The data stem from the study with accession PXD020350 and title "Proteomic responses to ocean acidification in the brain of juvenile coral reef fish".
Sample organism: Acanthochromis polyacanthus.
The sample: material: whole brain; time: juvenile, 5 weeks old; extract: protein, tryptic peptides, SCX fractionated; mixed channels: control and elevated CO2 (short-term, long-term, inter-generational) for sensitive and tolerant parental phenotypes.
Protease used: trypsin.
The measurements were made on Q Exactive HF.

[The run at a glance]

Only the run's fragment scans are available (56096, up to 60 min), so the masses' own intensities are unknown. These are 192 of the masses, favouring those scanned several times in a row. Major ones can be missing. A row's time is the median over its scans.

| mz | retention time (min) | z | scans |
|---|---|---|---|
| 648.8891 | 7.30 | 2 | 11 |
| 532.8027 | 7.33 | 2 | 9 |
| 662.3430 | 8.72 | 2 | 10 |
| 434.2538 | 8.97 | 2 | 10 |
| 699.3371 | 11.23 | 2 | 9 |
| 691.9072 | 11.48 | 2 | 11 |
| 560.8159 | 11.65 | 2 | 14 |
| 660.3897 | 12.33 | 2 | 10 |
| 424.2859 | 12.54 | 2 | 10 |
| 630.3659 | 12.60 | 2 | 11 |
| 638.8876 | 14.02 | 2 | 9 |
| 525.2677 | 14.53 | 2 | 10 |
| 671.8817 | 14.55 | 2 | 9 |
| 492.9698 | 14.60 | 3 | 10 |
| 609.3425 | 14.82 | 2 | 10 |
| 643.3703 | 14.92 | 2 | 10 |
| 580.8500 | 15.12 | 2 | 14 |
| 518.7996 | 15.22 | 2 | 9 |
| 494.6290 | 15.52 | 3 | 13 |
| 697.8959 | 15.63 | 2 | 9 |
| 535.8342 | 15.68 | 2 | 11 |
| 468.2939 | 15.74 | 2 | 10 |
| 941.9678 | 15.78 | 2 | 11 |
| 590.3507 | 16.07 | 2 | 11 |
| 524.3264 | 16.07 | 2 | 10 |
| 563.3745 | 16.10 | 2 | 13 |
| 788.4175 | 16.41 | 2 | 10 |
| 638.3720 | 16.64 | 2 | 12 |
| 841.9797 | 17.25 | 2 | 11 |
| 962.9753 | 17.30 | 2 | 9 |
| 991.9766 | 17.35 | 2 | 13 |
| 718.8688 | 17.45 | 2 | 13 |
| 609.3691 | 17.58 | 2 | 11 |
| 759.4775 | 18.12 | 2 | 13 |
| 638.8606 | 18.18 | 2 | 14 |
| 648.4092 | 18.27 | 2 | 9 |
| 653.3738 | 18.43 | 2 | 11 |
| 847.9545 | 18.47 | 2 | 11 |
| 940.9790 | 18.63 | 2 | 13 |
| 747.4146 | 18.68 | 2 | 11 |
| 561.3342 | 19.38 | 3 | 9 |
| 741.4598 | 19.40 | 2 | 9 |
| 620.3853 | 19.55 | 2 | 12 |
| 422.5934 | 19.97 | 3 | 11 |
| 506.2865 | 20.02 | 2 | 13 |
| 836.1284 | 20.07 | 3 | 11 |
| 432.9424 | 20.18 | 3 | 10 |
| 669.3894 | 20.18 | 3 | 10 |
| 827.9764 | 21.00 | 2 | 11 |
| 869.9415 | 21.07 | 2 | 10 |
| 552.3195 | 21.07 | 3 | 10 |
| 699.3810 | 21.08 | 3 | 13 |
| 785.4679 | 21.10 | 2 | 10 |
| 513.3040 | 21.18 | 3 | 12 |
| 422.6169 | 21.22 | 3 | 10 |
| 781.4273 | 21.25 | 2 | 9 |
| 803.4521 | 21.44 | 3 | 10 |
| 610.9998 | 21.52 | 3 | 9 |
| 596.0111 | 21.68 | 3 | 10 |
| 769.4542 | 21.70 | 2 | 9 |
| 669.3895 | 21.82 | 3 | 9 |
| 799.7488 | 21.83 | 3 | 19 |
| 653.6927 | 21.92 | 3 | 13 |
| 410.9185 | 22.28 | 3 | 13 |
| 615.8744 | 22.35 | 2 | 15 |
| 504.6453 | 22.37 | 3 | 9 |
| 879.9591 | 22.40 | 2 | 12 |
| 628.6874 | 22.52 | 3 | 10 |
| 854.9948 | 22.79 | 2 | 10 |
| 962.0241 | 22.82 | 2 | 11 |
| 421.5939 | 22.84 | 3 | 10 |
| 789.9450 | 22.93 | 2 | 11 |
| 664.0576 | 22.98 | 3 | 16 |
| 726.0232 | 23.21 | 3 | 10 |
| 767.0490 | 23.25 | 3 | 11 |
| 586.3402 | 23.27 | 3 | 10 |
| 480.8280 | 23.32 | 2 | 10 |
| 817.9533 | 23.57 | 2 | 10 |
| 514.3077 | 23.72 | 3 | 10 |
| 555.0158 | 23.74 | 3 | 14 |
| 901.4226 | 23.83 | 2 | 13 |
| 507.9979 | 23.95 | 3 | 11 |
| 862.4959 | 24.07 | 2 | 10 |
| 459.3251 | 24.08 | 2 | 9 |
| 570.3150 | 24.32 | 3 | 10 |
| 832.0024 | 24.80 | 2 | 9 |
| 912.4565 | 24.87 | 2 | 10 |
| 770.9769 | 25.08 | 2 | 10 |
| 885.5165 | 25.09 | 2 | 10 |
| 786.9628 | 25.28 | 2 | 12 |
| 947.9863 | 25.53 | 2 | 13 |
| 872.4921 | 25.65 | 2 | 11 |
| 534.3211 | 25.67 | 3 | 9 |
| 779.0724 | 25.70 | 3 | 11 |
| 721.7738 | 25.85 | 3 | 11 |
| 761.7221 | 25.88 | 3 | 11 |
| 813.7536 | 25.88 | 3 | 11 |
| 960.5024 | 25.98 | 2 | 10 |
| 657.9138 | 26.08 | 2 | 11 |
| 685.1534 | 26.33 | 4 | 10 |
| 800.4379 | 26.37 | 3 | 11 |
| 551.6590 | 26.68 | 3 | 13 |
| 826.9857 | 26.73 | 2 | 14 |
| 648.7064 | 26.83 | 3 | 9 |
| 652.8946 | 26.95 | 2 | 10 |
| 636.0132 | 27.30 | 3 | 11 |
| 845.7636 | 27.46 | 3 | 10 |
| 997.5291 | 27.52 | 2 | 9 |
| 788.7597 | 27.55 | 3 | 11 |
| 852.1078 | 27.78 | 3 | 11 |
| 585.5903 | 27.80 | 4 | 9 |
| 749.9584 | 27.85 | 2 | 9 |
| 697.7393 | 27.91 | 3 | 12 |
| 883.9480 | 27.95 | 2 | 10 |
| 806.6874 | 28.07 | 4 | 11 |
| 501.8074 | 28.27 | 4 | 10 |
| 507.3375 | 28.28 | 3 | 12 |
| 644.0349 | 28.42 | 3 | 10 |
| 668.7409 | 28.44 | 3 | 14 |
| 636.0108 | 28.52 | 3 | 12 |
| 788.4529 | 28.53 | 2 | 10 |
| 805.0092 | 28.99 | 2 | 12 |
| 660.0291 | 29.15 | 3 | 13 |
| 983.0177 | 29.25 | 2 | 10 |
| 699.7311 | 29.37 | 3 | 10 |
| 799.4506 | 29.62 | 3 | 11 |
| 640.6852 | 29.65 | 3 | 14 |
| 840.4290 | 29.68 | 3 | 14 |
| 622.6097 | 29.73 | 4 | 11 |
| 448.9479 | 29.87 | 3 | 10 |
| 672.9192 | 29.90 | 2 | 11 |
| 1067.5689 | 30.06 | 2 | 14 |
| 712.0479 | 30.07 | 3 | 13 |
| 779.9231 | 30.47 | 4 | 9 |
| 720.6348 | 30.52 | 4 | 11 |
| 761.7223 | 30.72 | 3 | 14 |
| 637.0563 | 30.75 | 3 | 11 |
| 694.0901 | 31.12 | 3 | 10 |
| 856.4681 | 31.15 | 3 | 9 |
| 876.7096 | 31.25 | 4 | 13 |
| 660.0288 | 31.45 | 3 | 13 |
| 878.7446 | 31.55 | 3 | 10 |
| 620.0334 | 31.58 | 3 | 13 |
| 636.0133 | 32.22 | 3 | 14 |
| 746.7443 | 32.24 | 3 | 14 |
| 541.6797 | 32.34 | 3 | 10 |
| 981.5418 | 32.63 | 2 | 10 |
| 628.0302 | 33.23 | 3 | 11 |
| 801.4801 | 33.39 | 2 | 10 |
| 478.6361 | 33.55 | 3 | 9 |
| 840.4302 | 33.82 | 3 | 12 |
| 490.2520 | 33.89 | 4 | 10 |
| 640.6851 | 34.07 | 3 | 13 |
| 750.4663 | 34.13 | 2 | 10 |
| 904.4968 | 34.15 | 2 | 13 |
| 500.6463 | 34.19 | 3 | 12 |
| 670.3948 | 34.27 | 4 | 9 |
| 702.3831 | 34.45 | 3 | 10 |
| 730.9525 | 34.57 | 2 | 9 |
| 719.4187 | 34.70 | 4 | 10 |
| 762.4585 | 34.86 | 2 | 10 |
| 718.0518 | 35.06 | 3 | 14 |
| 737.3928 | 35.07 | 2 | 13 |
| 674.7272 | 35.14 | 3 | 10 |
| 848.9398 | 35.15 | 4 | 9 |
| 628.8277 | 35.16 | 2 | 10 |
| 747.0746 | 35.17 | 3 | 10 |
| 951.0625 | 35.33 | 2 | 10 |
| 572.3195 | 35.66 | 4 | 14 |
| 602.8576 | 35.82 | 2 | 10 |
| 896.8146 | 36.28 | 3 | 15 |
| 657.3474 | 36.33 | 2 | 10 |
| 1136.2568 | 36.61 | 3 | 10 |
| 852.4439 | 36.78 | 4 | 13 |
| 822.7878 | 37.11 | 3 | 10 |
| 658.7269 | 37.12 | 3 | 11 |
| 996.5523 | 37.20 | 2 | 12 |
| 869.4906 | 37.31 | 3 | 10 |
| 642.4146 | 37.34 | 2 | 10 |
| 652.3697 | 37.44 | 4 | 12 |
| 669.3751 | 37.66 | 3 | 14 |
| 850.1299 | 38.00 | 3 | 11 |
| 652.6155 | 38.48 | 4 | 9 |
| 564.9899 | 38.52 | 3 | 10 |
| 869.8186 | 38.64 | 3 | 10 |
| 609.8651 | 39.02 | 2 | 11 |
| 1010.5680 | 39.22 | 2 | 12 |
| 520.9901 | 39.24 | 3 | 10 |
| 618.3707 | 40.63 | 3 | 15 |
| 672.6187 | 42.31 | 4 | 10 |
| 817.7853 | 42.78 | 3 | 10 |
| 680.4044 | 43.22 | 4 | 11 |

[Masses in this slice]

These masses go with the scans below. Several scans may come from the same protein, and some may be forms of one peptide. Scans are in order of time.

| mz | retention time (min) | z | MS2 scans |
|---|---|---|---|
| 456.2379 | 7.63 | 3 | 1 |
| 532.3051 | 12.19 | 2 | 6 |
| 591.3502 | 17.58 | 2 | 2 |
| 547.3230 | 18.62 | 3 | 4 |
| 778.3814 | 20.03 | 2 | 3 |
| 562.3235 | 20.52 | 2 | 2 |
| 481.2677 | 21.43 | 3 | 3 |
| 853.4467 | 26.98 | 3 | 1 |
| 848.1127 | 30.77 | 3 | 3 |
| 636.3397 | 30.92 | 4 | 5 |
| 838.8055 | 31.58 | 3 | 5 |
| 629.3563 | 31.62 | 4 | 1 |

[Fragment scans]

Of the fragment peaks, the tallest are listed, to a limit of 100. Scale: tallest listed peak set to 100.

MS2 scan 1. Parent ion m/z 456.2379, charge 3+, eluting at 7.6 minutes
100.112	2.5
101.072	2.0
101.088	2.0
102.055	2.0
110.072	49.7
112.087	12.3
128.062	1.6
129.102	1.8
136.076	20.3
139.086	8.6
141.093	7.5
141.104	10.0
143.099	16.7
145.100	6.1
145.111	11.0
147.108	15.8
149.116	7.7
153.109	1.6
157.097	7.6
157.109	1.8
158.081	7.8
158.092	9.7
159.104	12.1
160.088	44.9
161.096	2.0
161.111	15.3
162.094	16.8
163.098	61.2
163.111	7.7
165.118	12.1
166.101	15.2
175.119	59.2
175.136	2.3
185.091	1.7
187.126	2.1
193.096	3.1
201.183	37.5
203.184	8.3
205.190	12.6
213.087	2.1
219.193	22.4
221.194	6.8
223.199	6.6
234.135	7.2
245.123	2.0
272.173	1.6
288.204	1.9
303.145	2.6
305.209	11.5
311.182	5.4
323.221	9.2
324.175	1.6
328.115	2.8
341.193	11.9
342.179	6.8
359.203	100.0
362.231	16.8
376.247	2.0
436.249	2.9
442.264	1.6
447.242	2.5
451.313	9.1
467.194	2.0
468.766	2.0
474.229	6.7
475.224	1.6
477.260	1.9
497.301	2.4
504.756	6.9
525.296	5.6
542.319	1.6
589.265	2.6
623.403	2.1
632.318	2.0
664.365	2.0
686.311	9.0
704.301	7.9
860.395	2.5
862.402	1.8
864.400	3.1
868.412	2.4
Peptide candidates:
1) [iTRAQ8plex]-GYRPDDPSR	secure
Protein: Interferon-induced GTP-binding protein Mx (A0A3Q1GSW4)
Fragment annotation: y1 175.12; y3 359.20; y4 474.23; y6 686.31; b1 362.23; b2 525.30; b5 2+ 447.24; b6 2+ 504.76; y1-H2O 157.11; y1-NH3 158.09; y2-NH3 245.12; y3-H2O 341.19; y3-NH3 342.18; b3-NH3 664.37; a2 497.30; PDD internal 328.12; imm. R-NH3 112.09; imm. Y 136.08

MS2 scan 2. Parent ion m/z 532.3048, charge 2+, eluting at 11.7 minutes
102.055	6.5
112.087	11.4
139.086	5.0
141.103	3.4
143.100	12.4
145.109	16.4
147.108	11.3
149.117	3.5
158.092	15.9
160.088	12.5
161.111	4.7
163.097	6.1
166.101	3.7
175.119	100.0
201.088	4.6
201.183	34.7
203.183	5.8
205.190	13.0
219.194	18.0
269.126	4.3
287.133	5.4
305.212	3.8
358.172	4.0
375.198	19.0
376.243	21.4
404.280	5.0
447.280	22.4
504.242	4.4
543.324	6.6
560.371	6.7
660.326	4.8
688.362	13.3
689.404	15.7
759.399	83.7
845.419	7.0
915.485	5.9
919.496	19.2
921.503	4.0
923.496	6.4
Peptide candidates:
1) [iTRAQ8plex]-AALEAER	secure
Protein: Interferon-induced GTP-binding protein Mx (A0A3Q1GSW4)
Fragment annotation: y1 175.12; y3 375.20; y4 504.24; y6 688.36; b3 560.37; y1-NH3 158.09; y2-NH3 287.13; y3-NH3 358.17; EA internal 201.09; imm. E 102.06; imm. R-NH3 112.09; intact tag 305.21

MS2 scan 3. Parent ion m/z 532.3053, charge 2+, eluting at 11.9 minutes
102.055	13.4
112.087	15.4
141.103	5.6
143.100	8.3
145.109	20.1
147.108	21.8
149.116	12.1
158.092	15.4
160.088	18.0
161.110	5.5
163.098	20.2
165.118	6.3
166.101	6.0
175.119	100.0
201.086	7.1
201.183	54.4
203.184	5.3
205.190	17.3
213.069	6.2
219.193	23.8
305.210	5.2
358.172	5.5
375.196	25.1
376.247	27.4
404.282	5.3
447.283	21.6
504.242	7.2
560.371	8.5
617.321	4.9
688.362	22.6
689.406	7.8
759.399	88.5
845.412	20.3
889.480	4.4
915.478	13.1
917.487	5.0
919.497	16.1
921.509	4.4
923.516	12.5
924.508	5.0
Same precursor as scan 2 and at about the same time. The peaks in common include that scan's b3, y1, y3, y4 and y6.
Peptide candidates:
1) [iTRAQ8plex]-AALEAER	secure
Protein: Interferon-induced GTP-binding protein Mx (A0A3Q1GSW4)
Fragment annotation: y1 175.12; y3 375.20; y4 504.24; y5 617.32; y6 688.36; b1 376.25; b2 447.28; b3 560.37; b4 689.41; b6 889.48; y1-NH3 158.09; y3-NH3 358.17; imm. E 102.06; imm. R-NH3 112.09; intact tag 305.21

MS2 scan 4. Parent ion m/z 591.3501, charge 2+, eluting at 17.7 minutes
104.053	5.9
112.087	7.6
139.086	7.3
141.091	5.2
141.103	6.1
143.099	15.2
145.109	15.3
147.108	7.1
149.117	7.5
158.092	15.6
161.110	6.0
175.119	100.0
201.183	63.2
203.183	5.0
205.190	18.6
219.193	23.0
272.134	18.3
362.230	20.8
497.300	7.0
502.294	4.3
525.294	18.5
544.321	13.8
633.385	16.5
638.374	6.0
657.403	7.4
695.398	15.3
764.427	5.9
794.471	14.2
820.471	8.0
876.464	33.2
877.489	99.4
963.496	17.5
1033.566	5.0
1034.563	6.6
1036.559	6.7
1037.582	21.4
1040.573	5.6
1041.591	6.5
Peptide candidates:
1) [iTRAQ8plex]-GYIGVVNR	secure
Protein: Interferon-induced GTP-binding protein Mx (A0A3Q1GSW4)
Fragment annotation: y1 175.12; y5 544.32; y6 657.40; y7 820.47; b1 362.23; b2 525.29; b3 638.37; b4 695.40; b5 794.47; y1-NH3 158.09; y2-NH3 272.13; a2 497.30; imm. R-NH3 112.09

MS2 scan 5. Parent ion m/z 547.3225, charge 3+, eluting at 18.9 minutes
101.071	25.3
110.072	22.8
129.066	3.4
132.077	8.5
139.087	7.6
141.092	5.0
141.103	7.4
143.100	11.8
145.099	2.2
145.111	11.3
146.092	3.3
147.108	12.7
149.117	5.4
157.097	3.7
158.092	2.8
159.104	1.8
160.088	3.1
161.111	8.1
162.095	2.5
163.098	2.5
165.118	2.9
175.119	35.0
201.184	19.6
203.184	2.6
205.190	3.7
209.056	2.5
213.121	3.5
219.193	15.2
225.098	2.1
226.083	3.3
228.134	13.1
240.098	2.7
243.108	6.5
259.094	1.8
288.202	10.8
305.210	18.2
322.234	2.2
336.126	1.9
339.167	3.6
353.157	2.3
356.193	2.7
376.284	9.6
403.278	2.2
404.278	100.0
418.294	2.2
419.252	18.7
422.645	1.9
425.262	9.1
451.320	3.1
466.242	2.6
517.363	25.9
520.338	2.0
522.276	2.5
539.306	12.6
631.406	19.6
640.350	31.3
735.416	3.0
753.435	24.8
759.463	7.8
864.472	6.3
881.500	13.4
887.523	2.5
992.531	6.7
Peptide candidates:
1) [iTRAQ8plex]-VLNQQLTNHIR	secure
Protein: Interferon-induced GTP-binding protein Mx (A0A3Q1GSW4)
Fragment annotation: y1 175.12; y2 288.20; y3 425.26; y4 539.31; y5 640.35; y6 753.44; y7 881.50; b1 404.28; b2 517.36; b3 631.41; b4 759.46; b5 887.52; y1-NH3 158.09; y4-NH3 522.28; y6-H2O 735.42; y7-NH3 864.47; y8-NH3 992.53; a1 376.28; LN internal 228.13; NQ internal 243.11; TNH internal 353.16; LNQ internal 356.19; LTNH internal 466.24; imm. Q 101.07; imm. H 110.07; intact tag 305.21

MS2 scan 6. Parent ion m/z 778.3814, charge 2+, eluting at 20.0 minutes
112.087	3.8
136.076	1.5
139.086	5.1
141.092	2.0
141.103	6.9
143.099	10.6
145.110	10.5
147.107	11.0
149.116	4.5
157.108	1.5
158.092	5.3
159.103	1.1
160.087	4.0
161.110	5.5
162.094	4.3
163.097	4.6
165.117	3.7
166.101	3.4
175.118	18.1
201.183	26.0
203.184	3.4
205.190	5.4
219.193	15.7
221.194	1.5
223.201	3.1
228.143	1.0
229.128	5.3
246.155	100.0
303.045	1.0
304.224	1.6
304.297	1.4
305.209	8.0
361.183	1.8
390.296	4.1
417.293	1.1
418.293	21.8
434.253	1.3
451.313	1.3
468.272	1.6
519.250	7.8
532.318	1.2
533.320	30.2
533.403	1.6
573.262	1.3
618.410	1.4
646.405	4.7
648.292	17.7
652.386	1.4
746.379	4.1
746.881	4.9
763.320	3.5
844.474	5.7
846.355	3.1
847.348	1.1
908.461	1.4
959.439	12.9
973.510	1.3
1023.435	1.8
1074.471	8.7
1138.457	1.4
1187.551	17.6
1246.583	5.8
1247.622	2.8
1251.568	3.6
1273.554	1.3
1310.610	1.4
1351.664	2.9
Peptide candidates:
1) [iTRAQ8plex]-LDLM[Oxidation]DEGTDAR	secure
Protein: Interferon-induced GTP-binding protein Mx (A0A3Q1GSW4)
Fragment annotation: y1 175.12; y2 246.16; y3 361.18; y5 519.25; y6 648.29; y7 763.32; y9 1023.44; y10 1138.46; b1 418.29; b2 533.32; b3 646.41; b5 908.46; b9 1310.61; y1-H2O 157.11; y1-NH3 158.09; y2-H2O 228.14; y2-NH3 229.13; y8-CH4SO 846.36; y9-CH4SO 959.44; y10-CH4SO 1074.47; b5-CH4SO 844.47; b6-CH4SO 973.51; a1 390.30; a3 618.41; parent-CH4SO 2+ 746.38; imm. R-NH3 112.09; parent-CH4SO 2+ isotope 746.88

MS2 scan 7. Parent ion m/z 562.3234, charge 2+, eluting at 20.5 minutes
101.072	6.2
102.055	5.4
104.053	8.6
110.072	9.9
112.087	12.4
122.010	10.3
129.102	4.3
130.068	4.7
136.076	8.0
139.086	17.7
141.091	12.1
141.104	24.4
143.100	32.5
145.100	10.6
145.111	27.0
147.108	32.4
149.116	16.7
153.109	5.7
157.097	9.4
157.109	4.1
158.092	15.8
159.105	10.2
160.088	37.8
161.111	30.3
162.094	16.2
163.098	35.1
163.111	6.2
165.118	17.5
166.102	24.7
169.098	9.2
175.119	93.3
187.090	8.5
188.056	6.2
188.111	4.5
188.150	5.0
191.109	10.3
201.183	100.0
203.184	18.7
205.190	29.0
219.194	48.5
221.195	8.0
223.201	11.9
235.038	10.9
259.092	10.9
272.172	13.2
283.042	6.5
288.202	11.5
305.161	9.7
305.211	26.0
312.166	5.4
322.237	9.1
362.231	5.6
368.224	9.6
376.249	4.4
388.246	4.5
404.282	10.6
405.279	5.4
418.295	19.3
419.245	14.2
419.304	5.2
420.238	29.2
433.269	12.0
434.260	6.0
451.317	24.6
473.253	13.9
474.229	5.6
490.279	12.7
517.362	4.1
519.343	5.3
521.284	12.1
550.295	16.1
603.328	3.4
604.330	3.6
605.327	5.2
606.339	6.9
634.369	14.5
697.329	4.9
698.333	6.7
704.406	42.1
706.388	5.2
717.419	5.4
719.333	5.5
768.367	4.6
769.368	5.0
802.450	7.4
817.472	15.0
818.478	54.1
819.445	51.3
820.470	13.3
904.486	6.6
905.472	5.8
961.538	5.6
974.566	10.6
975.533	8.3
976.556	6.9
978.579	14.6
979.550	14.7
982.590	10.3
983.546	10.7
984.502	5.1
Peptide candidates:
1) [iTRAQ8plex]-DTLPAFR	probable
Protein: Interferon-induced GTP-binding protein Mx (A0A3Q1GSW4)
Fragment annotation: y1 175.12; y4 490.28; y6 704.41; b1 420.24; b2 521.28; b3 634.37; b5 802.45; y1-H2O 157.11; y1-NH3 158.09; y2-NH3 305.16; y4-NH3 473.25; imm. R-NH3 112.09; intact tag 305.21

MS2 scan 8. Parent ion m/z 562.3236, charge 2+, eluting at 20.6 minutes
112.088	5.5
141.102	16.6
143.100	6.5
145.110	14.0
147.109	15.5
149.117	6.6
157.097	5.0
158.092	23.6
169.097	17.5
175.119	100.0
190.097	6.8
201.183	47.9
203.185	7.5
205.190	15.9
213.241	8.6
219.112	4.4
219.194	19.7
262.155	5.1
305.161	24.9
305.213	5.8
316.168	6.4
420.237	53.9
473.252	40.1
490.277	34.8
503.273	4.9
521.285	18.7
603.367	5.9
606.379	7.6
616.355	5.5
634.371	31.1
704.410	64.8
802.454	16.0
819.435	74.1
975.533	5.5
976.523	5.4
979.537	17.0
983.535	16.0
The same precursor as scan 7 and at about the same time. Shared peaks include scan 7's b1, b2, b3, b5, y1, y4 and y6.
Peptide candidates:
1) [iTRAQ8plex]-DTLPAFR	secure
Protein: Interferon-induced GTP-binding protein Mx (A0A3Q1GSW4)
Fragment annotation: y1 175.12; y4 490.28; y5 603.37; y6 704.41; b1 420.24; b2 521.29; b3 634.37; b5 802.45; y1-NH3 158.09; y2-NH3 305.16; y4-NH3 473.25; b2-H2O 503.27; b3-H2O 616.36; a3 606.38; PA-CO internal 141.10; PA internal 169.10; AF internal 219.11; PAF internal 316.17; imm. R-NH3 112.09; intact tag 305.21

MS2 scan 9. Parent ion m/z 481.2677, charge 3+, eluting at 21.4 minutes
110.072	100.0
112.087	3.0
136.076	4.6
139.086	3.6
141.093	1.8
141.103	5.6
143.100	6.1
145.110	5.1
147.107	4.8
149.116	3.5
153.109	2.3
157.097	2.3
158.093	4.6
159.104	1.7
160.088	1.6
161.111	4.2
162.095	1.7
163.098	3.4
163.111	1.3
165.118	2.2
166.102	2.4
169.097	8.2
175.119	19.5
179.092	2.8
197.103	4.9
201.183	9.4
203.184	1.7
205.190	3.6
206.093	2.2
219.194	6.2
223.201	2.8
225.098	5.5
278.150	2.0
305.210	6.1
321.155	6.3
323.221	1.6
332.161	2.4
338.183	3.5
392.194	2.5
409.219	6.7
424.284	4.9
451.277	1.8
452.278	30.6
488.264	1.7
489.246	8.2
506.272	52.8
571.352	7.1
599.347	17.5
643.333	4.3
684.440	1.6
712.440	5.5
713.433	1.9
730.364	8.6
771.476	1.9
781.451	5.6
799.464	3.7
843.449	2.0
Peptide candidates:
1) [iTRAQ8plex]-FFLSHPAYR	secure
Protein: Interferon-induced GTP-binding protein Mx (A0A3Q1GSW4)
Fragment annotation: y1 175.12; y2 338.18; y3 409.22; y4 506.27; y5 643.33; y6 730.36; y7 843.45; b1 452.28; b2 599.35; b3 712.44; b4 799.46; y1-NH3 158.09; y2-NH3 321.16; y3-NH3 392.19; y4-H2O 488.26; y4-NH3 489.25; b4-H2O 781.45; a1 424.28; a2 571.35; a3 684.44; a4 771.48; PA-CO internal 141.10; PA internal 169.10; SH-CO internal 197.10; SH internal 225.10; PAY internal 332.16; imm. H 110.07; imm. R-NH3 112.09; imm. Y 136.08; intact tag 305.21

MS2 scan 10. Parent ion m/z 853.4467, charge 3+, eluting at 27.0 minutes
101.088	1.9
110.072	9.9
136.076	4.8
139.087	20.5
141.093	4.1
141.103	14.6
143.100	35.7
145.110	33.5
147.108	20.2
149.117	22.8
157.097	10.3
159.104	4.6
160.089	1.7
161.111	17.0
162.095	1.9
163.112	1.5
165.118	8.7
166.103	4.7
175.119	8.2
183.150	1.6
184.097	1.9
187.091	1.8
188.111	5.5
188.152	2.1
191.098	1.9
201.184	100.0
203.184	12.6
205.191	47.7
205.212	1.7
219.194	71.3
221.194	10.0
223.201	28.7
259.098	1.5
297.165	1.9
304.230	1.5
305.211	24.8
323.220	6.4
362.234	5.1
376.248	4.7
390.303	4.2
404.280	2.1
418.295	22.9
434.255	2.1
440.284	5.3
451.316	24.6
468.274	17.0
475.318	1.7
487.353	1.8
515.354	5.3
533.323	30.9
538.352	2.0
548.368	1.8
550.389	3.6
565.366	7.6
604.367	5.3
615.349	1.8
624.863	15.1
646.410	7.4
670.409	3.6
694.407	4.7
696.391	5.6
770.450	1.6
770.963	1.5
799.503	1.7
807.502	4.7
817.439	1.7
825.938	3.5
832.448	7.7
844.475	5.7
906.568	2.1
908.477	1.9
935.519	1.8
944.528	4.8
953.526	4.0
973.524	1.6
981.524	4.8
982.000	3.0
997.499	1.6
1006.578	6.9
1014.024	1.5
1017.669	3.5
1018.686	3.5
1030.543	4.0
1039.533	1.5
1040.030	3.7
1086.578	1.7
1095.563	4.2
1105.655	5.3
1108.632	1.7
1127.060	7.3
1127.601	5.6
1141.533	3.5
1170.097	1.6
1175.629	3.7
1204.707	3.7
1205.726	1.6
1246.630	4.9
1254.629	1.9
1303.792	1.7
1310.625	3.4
Relative to scan 6, the neutral mass is about 1002.57 Da heavier. The peaks in common include that scan's b1, b2, b3, b5 and b9.
Peptide candidates:
1) [iTRAQ8plex]-LDLM[Oxidation]DEGTDARDVLENK[iTRAQ8plex]	secure
Protein: Interferon-induced GTP-binding protein Mx (A0A3Q1GSW4)
Fragment annotation: y1 451.32; y2 565.37; y3 694.41; y4 807.50; y5 906.57; y8 2+ 624.86; y12 2+ 825.94; b1 418.30; b2 533.32; b3 646.41; b5 908.48; b9 1310.63; b15 2+ 997.50; y12-NH3 2+ 817.44; b5-CH4SO 844.48; b6-CH4SO 973.52; b7-CH4SO 1030.54; a1 390.30
Probably mixed in: [iTRAQ8plex]-YLDGEDSGIVVVGMNRPK[iTRAQ8plex] (3+, m/z 853.13): b3 696.39; y6 1006.58; y7 1105.66; b8 1141.53; b9 1254.63; y9 1303.79

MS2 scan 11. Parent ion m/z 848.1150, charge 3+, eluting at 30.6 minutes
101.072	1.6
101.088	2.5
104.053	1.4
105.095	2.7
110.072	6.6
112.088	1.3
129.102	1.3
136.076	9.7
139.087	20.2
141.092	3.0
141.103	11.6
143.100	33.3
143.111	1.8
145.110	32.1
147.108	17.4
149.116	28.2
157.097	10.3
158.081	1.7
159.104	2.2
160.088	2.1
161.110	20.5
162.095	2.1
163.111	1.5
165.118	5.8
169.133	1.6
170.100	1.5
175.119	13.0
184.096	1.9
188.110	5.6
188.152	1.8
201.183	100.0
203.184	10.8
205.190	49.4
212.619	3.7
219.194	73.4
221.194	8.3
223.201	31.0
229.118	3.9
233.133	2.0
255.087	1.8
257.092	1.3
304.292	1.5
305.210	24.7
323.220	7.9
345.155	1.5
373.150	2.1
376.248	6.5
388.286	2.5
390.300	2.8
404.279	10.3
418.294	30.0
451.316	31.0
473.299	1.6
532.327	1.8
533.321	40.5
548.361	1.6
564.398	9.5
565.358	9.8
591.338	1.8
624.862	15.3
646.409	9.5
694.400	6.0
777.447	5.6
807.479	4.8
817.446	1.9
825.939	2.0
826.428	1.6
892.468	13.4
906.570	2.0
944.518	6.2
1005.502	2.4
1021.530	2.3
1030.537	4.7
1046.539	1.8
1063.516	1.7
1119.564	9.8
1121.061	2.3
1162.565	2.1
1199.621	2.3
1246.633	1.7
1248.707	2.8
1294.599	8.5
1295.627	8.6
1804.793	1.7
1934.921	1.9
Against scan 10, the neutral mass is about 16.00 Da lighter. Shared peaks include that scan's b2, b3, y1, y2, y3, y5, y8 2+ and y12 2+. Moved by the same mass: that scan's b5 to 892.47.
Peptide candidates:
1) [iTRAQ8plex]-LDLMDEGTDARDVLENK[iTRAQ8plex]	secure
Protein: Interferon-induced GTP-binding protein Mx (A0A3Q1GSW4)
Fragment annotation: y1 451.32; y2 565.36; y3 694.40; y4 807.48; y5 906.57; y8 1248.71; y8 2+ 624.86; y12 2+ 825.94; y15 2+ 1005.50; b1 418.29; b2 533.32; b3 646.41; b4 777.45; b5 892.47; b6 1021.53; b9 1294.60; a1 390.30; imm. M 104.05; imm. R-NH3 112.09; intact tag 305.21

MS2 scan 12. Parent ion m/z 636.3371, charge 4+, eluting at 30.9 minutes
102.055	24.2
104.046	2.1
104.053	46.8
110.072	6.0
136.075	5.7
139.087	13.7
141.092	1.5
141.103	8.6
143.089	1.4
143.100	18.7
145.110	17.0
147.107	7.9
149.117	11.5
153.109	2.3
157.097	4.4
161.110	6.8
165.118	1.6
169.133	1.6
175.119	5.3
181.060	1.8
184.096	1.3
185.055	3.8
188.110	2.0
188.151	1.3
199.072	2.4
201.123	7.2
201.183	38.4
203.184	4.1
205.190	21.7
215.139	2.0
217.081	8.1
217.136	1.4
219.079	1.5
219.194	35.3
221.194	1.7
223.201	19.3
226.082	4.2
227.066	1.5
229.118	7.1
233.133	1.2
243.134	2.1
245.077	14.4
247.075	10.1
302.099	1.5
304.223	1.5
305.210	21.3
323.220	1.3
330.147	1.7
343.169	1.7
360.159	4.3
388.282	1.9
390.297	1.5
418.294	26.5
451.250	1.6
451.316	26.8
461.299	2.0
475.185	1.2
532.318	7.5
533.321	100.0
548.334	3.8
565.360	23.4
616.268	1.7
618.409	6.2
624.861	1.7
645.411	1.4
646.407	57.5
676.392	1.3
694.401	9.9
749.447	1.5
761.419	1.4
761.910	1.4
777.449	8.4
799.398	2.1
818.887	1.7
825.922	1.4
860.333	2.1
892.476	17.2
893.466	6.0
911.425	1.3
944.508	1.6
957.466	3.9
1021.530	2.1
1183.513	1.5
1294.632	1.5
The same neutral mass as scan 11, in a different charge state and at about the same time. The peaks in common include that scan's b4, b5, b6, y1, y2, y3, y8 2+ and y12 2+.
Peptide candidates:
1) [iTRAQ8plex]-LDLMDEGTDARDVLENK[iTRAQ8plex]	secure
Protein: Interferon-induced GTP-binding protein Mx (A0A3Q1GSW4)
Fragment annotation: y1 451.32; y2 565.36; y3 694.40; y8 2+ 624.86; y11 2+ 761.42; y12 2+ 825.92; b1 418.29; b2 533.32; b3 646.41; b4 777.45; b5 892.48; b6 1021.53; b9 1294.63; b12 2+ 818.89; y2-NH3 548.33; y3-H2O 676.39; a1 390.30; a3 618.41; a4 749.45; TD-H2O internal 199.07; DL-CO internal 201.12; LE-CO internal 215.14; TD internal 217.08; MD-CO internal 219.08; DE-H2O internal 227.07; DL internal 229.12; LE internal 243.13; DE internal 245.08; MD internal 247.08; DEG internal 302.10; DAR internal 343.17; DLM internal 360.16; DLMD internal 475.19; imm. E 102.06; imm. M 104.05; intact tag 305.21

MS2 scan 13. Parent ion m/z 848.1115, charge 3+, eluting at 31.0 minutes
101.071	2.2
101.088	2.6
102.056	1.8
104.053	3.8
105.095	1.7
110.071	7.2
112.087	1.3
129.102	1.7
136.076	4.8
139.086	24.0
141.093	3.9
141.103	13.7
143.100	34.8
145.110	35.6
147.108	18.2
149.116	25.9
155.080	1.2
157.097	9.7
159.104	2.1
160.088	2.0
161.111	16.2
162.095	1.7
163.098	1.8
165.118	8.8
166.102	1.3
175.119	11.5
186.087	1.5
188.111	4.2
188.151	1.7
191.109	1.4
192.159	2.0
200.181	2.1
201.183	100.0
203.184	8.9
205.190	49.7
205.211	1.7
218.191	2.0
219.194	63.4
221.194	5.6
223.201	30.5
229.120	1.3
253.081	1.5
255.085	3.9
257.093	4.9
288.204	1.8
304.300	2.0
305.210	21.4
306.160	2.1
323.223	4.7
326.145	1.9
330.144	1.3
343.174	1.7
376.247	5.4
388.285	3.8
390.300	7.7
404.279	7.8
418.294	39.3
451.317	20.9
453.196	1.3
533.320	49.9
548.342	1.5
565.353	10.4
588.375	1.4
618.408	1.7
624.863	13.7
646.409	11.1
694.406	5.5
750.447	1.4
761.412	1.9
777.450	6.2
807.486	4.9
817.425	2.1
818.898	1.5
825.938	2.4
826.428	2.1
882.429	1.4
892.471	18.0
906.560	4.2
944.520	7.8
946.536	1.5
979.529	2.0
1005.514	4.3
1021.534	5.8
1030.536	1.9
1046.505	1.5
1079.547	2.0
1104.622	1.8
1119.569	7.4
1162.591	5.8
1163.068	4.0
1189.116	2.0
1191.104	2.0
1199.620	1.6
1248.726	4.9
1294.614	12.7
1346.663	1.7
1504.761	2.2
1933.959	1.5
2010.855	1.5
The same neutral mass as scan 12, at another charge and at about the same time. Recurring here: that scan's b9, b12 2+, y1, y2, y3, y8 2+, y11 2+ and y12 2+.
Peptide candidates:
1) [iTRAQ8plex]-LDLMDEGTDARDVLENK[iTRAQ8plex]	secure
Protein: Interferon-induced GTP-binding protein Mx (A0A3Q1GSW4)
Fragment annotation: y1 451.32; y2 565.35; y3 694.41; y4 807.49; y5 906.56; y8 1248.73; y8 2+ 624.86; y11 2+ 761.41; y12 2+ 825.94; y15 2+ 1005.51; b1 418.29; b2 533.32; b3 646.41; b4 777.45; b5 892.47; b6 1021.53; b9 1294.61; b12 2+ 818.90; b16 2+ 1046.51; y2-NH3 548.34; y12-NH3 2+ 817.43; a1 390.30; a3 618.41; DAR internal 343.17; imm. E 102.06; imm. M 104.05; imm. R-NH3 112.09

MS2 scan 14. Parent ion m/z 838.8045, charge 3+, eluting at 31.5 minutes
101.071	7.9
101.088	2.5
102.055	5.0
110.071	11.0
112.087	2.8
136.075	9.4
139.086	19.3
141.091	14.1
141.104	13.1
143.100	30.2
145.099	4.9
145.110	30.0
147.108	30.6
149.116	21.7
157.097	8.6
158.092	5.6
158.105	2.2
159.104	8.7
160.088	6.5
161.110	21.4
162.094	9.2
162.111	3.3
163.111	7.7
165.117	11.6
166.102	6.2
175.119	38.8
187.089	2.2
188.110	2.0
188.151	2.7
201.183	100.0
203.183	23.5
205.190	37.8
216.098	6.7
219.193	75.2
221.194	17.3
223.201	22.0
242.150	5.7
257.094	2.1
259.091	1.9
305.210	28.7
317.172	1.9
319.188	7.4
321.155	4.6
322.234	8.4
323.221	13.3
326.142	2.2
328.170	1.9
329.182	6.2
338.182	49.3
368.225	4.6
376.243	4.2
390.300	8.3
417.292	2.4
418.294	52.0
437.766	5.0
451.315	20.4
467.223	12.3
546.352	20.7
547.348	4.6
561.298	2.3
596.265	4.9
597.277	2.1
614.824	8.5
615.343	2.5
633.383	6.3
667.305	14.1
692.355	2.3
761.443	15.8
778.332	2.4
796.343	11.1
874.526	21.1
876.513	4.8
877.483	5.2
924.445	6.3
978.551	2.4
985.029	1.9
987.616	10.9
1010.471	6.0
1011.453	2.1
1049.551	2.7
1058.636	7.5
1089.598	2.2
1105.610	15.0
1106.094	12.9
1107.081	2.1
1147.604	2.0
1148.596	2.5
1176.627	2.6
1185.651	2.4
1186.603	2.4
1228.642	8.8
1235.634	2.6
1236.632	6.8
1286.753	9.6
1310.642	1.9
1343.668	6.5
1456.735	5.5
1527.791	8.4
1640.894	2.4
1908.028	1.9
Peptide candidates:
1) [iTRAQ8plex]-LQSQLLALDK[iTRAQ8plex]EAEEYR	secure
Protein: Interferon-induced GTP-binding protein Mx (A0A3Q1GSW4)
Fragment annotation: y1 175.12; y2 338.18; y3 467.22; y4 596.27; y5 667.31; y6 796.34; y7 1228.64; y7 2+ 614.82; y8 1343.67; y9 1456.74; y10 1527.79; y12 2+ 877.48; y14 2+ 985.03; b1 418.29; b2 546.35; b3 633.38; b4 761.44; b5 874.53; b6 987.62; b7 1058.64; b9 1286.75; y1-NH3 158.09; y2-NH3 321.16; y6-H2O 778.33; a1 390.30; SQL internal 329.18; imm. Q 101.07; imm. E 102.06; imm. R-NH3 112.09; imm. Y 136.08; intact tag 305.21

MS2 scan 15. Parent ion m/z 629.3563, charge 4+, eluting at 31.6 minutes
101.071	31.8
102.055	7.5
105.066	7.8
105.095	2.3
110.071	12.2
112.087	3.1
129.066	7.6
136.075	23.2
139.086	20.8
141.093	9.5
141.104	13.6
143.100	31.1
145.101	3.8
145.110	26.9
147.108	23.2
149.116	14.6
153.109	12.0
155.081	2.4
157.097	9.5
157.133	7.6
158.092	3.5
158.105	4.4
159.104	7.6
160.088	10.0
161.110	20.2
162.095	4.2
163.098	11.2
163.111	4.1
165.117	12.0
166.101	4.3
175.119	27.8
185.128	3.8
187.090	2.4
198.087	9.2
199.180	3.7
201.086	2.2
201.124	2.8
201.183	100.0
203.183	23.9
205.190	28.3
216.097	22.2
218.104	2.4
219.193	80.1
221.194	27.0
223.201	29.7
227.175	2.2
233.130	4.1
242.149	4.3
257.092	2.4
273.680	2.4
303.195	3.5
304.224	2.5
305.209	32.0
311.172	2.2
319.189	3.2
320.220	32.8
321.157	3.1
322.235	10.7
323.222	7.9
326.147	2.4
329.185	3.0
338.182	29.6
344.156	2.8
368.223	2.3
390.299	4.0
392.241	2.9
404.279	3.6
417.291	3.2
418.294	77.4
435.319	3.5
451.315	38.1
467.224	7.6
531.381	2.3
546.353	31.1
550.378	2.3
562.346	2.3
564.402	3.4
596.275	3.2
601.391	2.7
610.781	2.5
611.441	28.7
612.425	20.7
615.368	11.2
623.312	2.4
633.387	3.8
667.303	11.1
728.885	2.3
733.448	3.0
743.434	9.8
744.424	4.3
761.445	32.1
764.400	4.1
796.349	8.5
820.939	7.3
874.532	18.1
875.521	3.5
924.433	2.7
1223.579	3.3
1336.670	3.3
The same neutral mass as scan 14, at another charge and at about the same time. Shared peaks include scan 14's b4, b5, y1, y2, y3, y4, y5 and y6.
Peptide candidates:
1) [iTRAQ8plex]-LQSQLLALDK[iTRAQ8plex]EAEEYR	secure
Protein: Interferon-induced GTP-binding protein Mx (A0A3Q1GSW4)
Fragment annotation: y1 175.12; y2 338.18; y3 467.22; y4 596.28; y5 667.30; y6 796.35; y9 2+ 728.89; y10 2+ 764.40; y11 2+ 820.94; b1 418.29; b2 546.35; b3 633.39; b4 761.45; b5 874.53; y1-NH3 158.09; y2-NH3 321.16; b3-H2O 615.37; b4-H2O 743.43; b4-NH3 744.42; a1 390.30; a4 733.45; QSQ-H2O internal 326.15; QSQ internal 344.16; imm. Q 101.07; imm. E 102.06; imm. R-NH3 112.09; imm. Y 136.08

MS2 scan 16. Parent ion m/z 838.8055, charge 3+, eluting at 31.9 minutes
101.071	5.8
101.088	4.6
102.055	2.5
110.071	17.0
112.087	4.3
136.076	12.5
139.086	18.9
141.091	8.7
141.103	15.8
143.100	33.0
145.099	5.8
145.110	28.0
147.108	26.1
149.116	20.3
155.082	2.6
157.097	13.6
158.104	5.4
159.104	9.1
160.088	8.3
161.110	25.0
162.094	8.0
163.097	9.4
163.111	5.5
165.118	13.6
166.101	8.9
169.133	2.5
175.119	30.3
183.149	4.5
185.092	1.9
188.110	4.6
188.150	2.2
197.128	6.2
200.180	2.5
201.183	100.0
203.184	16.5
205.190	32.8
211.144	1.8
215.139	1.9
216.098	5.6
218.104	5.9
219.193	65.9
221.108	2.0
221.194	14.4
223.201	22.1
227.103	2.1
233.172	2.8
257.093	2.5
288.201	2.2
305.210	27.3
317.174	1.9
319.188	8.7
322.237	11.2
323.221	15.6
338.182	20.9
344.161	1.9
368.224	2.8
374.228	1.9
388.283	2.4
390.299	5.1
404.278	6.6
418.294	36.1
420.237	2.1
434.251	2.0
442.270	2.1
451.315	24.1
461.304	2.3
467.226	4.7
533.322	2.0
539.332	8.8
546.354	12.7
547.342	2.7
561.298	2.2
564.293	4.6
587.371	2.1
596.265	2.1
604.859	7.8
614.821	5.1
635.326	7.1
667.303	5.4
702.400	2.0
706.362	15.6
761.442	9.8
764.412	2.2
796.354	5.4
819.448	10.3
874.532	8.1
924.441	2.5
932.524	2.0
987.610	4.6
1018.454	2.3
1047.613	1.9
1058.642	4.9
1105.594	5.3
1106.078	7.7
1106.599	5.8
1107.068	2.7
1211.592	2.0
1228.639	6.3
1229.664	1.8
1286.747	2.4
Same neutral mass as scan 15, in a different charge state and at about the same time. Recurring here: that scan's b5, y1, y2, y3, y4, y5, y6 and y10 2+.
Peptide candidates:
1) [iTRAQ8plex]-LQSQLLALDK[iTRAQ8plex]EAEEYR	secure
Protein: Interferon-induced GTP-binding protein Mx (A0A3Q1GSW4)
Fragment annotation: y1 175.12; y2 338.18; y3 467.23; y4 596.27; y5 667.30; y6 796.35; y7 1228.64; y7 2+ 614.82; y10 2+ 764.41; b1 418.29; b2 546.35; b4 761.44; b5 874.53; b6 987.61; b7 1058.64; b9 1286.75; y13-H2O 2+ 932.52; a1 390.30; imm. Q 101.07; imm. E 102.06; imm. R-NH3 112.09; imm. Y 136.08; intact tag 305.21

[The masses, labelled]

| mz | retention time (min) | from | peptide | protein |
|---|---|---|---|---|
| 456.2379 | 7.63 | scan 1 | [iTRAQ8plex]-GYRPDDPSR | Interferon-induced GTP-binding protein Mx (A0A3Q1GSW4) |
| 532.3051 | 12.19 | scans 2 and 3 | [iTRAQ8plex]-AALEAER | Interferon-induced GTP-binding protein Mx (A0A3Q1GSW4) |
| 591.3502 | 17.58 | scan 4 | [iTRAQ8plex]-GYIGVVNR | Interferon-induced GTP-binding protein Mx (A0A3Q1GSW4) |
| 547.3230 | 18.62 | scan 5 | [iTRAQ8plex]-VLNQQLTNHIR | Interferon-induced GTP-binding protein Mx (A0A3Q1GSW4) |
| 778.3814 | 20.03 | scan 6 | [iTRAQ8plex]-LDLM[Oxidation]DEGTDAR | Interferon-induced GTP-binding protein Mx (A0A3Q1GSW4) |
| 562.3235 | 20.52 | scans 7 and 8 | [iTRAQ8plex]-DTLPAFR | Interferon-induced GTP-binding protein Mx (A0A3Q1GSW4) |
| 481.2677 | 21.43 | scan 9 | [iTRAQ8plex]-FFLSHPAYR | Interferon-induced GTP-binding protein Mx (A0A3Q1GSW4) |
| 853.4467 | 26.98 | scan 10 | [iTRAQ8plex]-LDLM[Oxidation]DEGTDARDVLENK[iTRAQ8plex] | Interferon-induced GTP-binding protein Mx (A0A3Q1GSW4) |
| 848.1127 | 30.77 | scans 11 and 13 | [iTRAQ8plex]-LDLMDEGTDARDVLENK[iTRAQ8plex] | Interferon-induced GTP-binding protein Mx (A0A3Q1GSW4) |
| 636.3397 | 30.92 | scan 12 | [iTRAQ8plex]-LDLMDEGTDARDVLENK[iTRAQ8plex] | Interferon-induced GTP-binding protein Mx (A0A3Q1GSW4) |
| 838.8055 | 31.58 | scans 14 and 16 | [iTRAQ8plex]-LQSQLLALDK[iTRAQ8plex]EAEEYR | Interferon-induced GTP-binding protein Mx (A0A3Q1GSW4) |
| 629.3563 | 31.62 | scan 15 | [iTRAQ8plex]-LQSQLLALDK[iTRAQ8plex]EAEEYR | Interferon-induced GTP-binding protein Mx (A0A3Q1GSW4) |

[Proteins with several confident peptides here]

- Scans 1, 2, 3, 4, 5, 6, 7, 8, 9, 10, 11, 12, 13, 14, 15 and 16: 9 peptides of Interferon-induced GTP-binding protein Mx (A0A3Q1GSW4). These scans cover residues 207-223, 230-237, 250-256, 258-266, 280-297 and 300-324 of its 834 residues.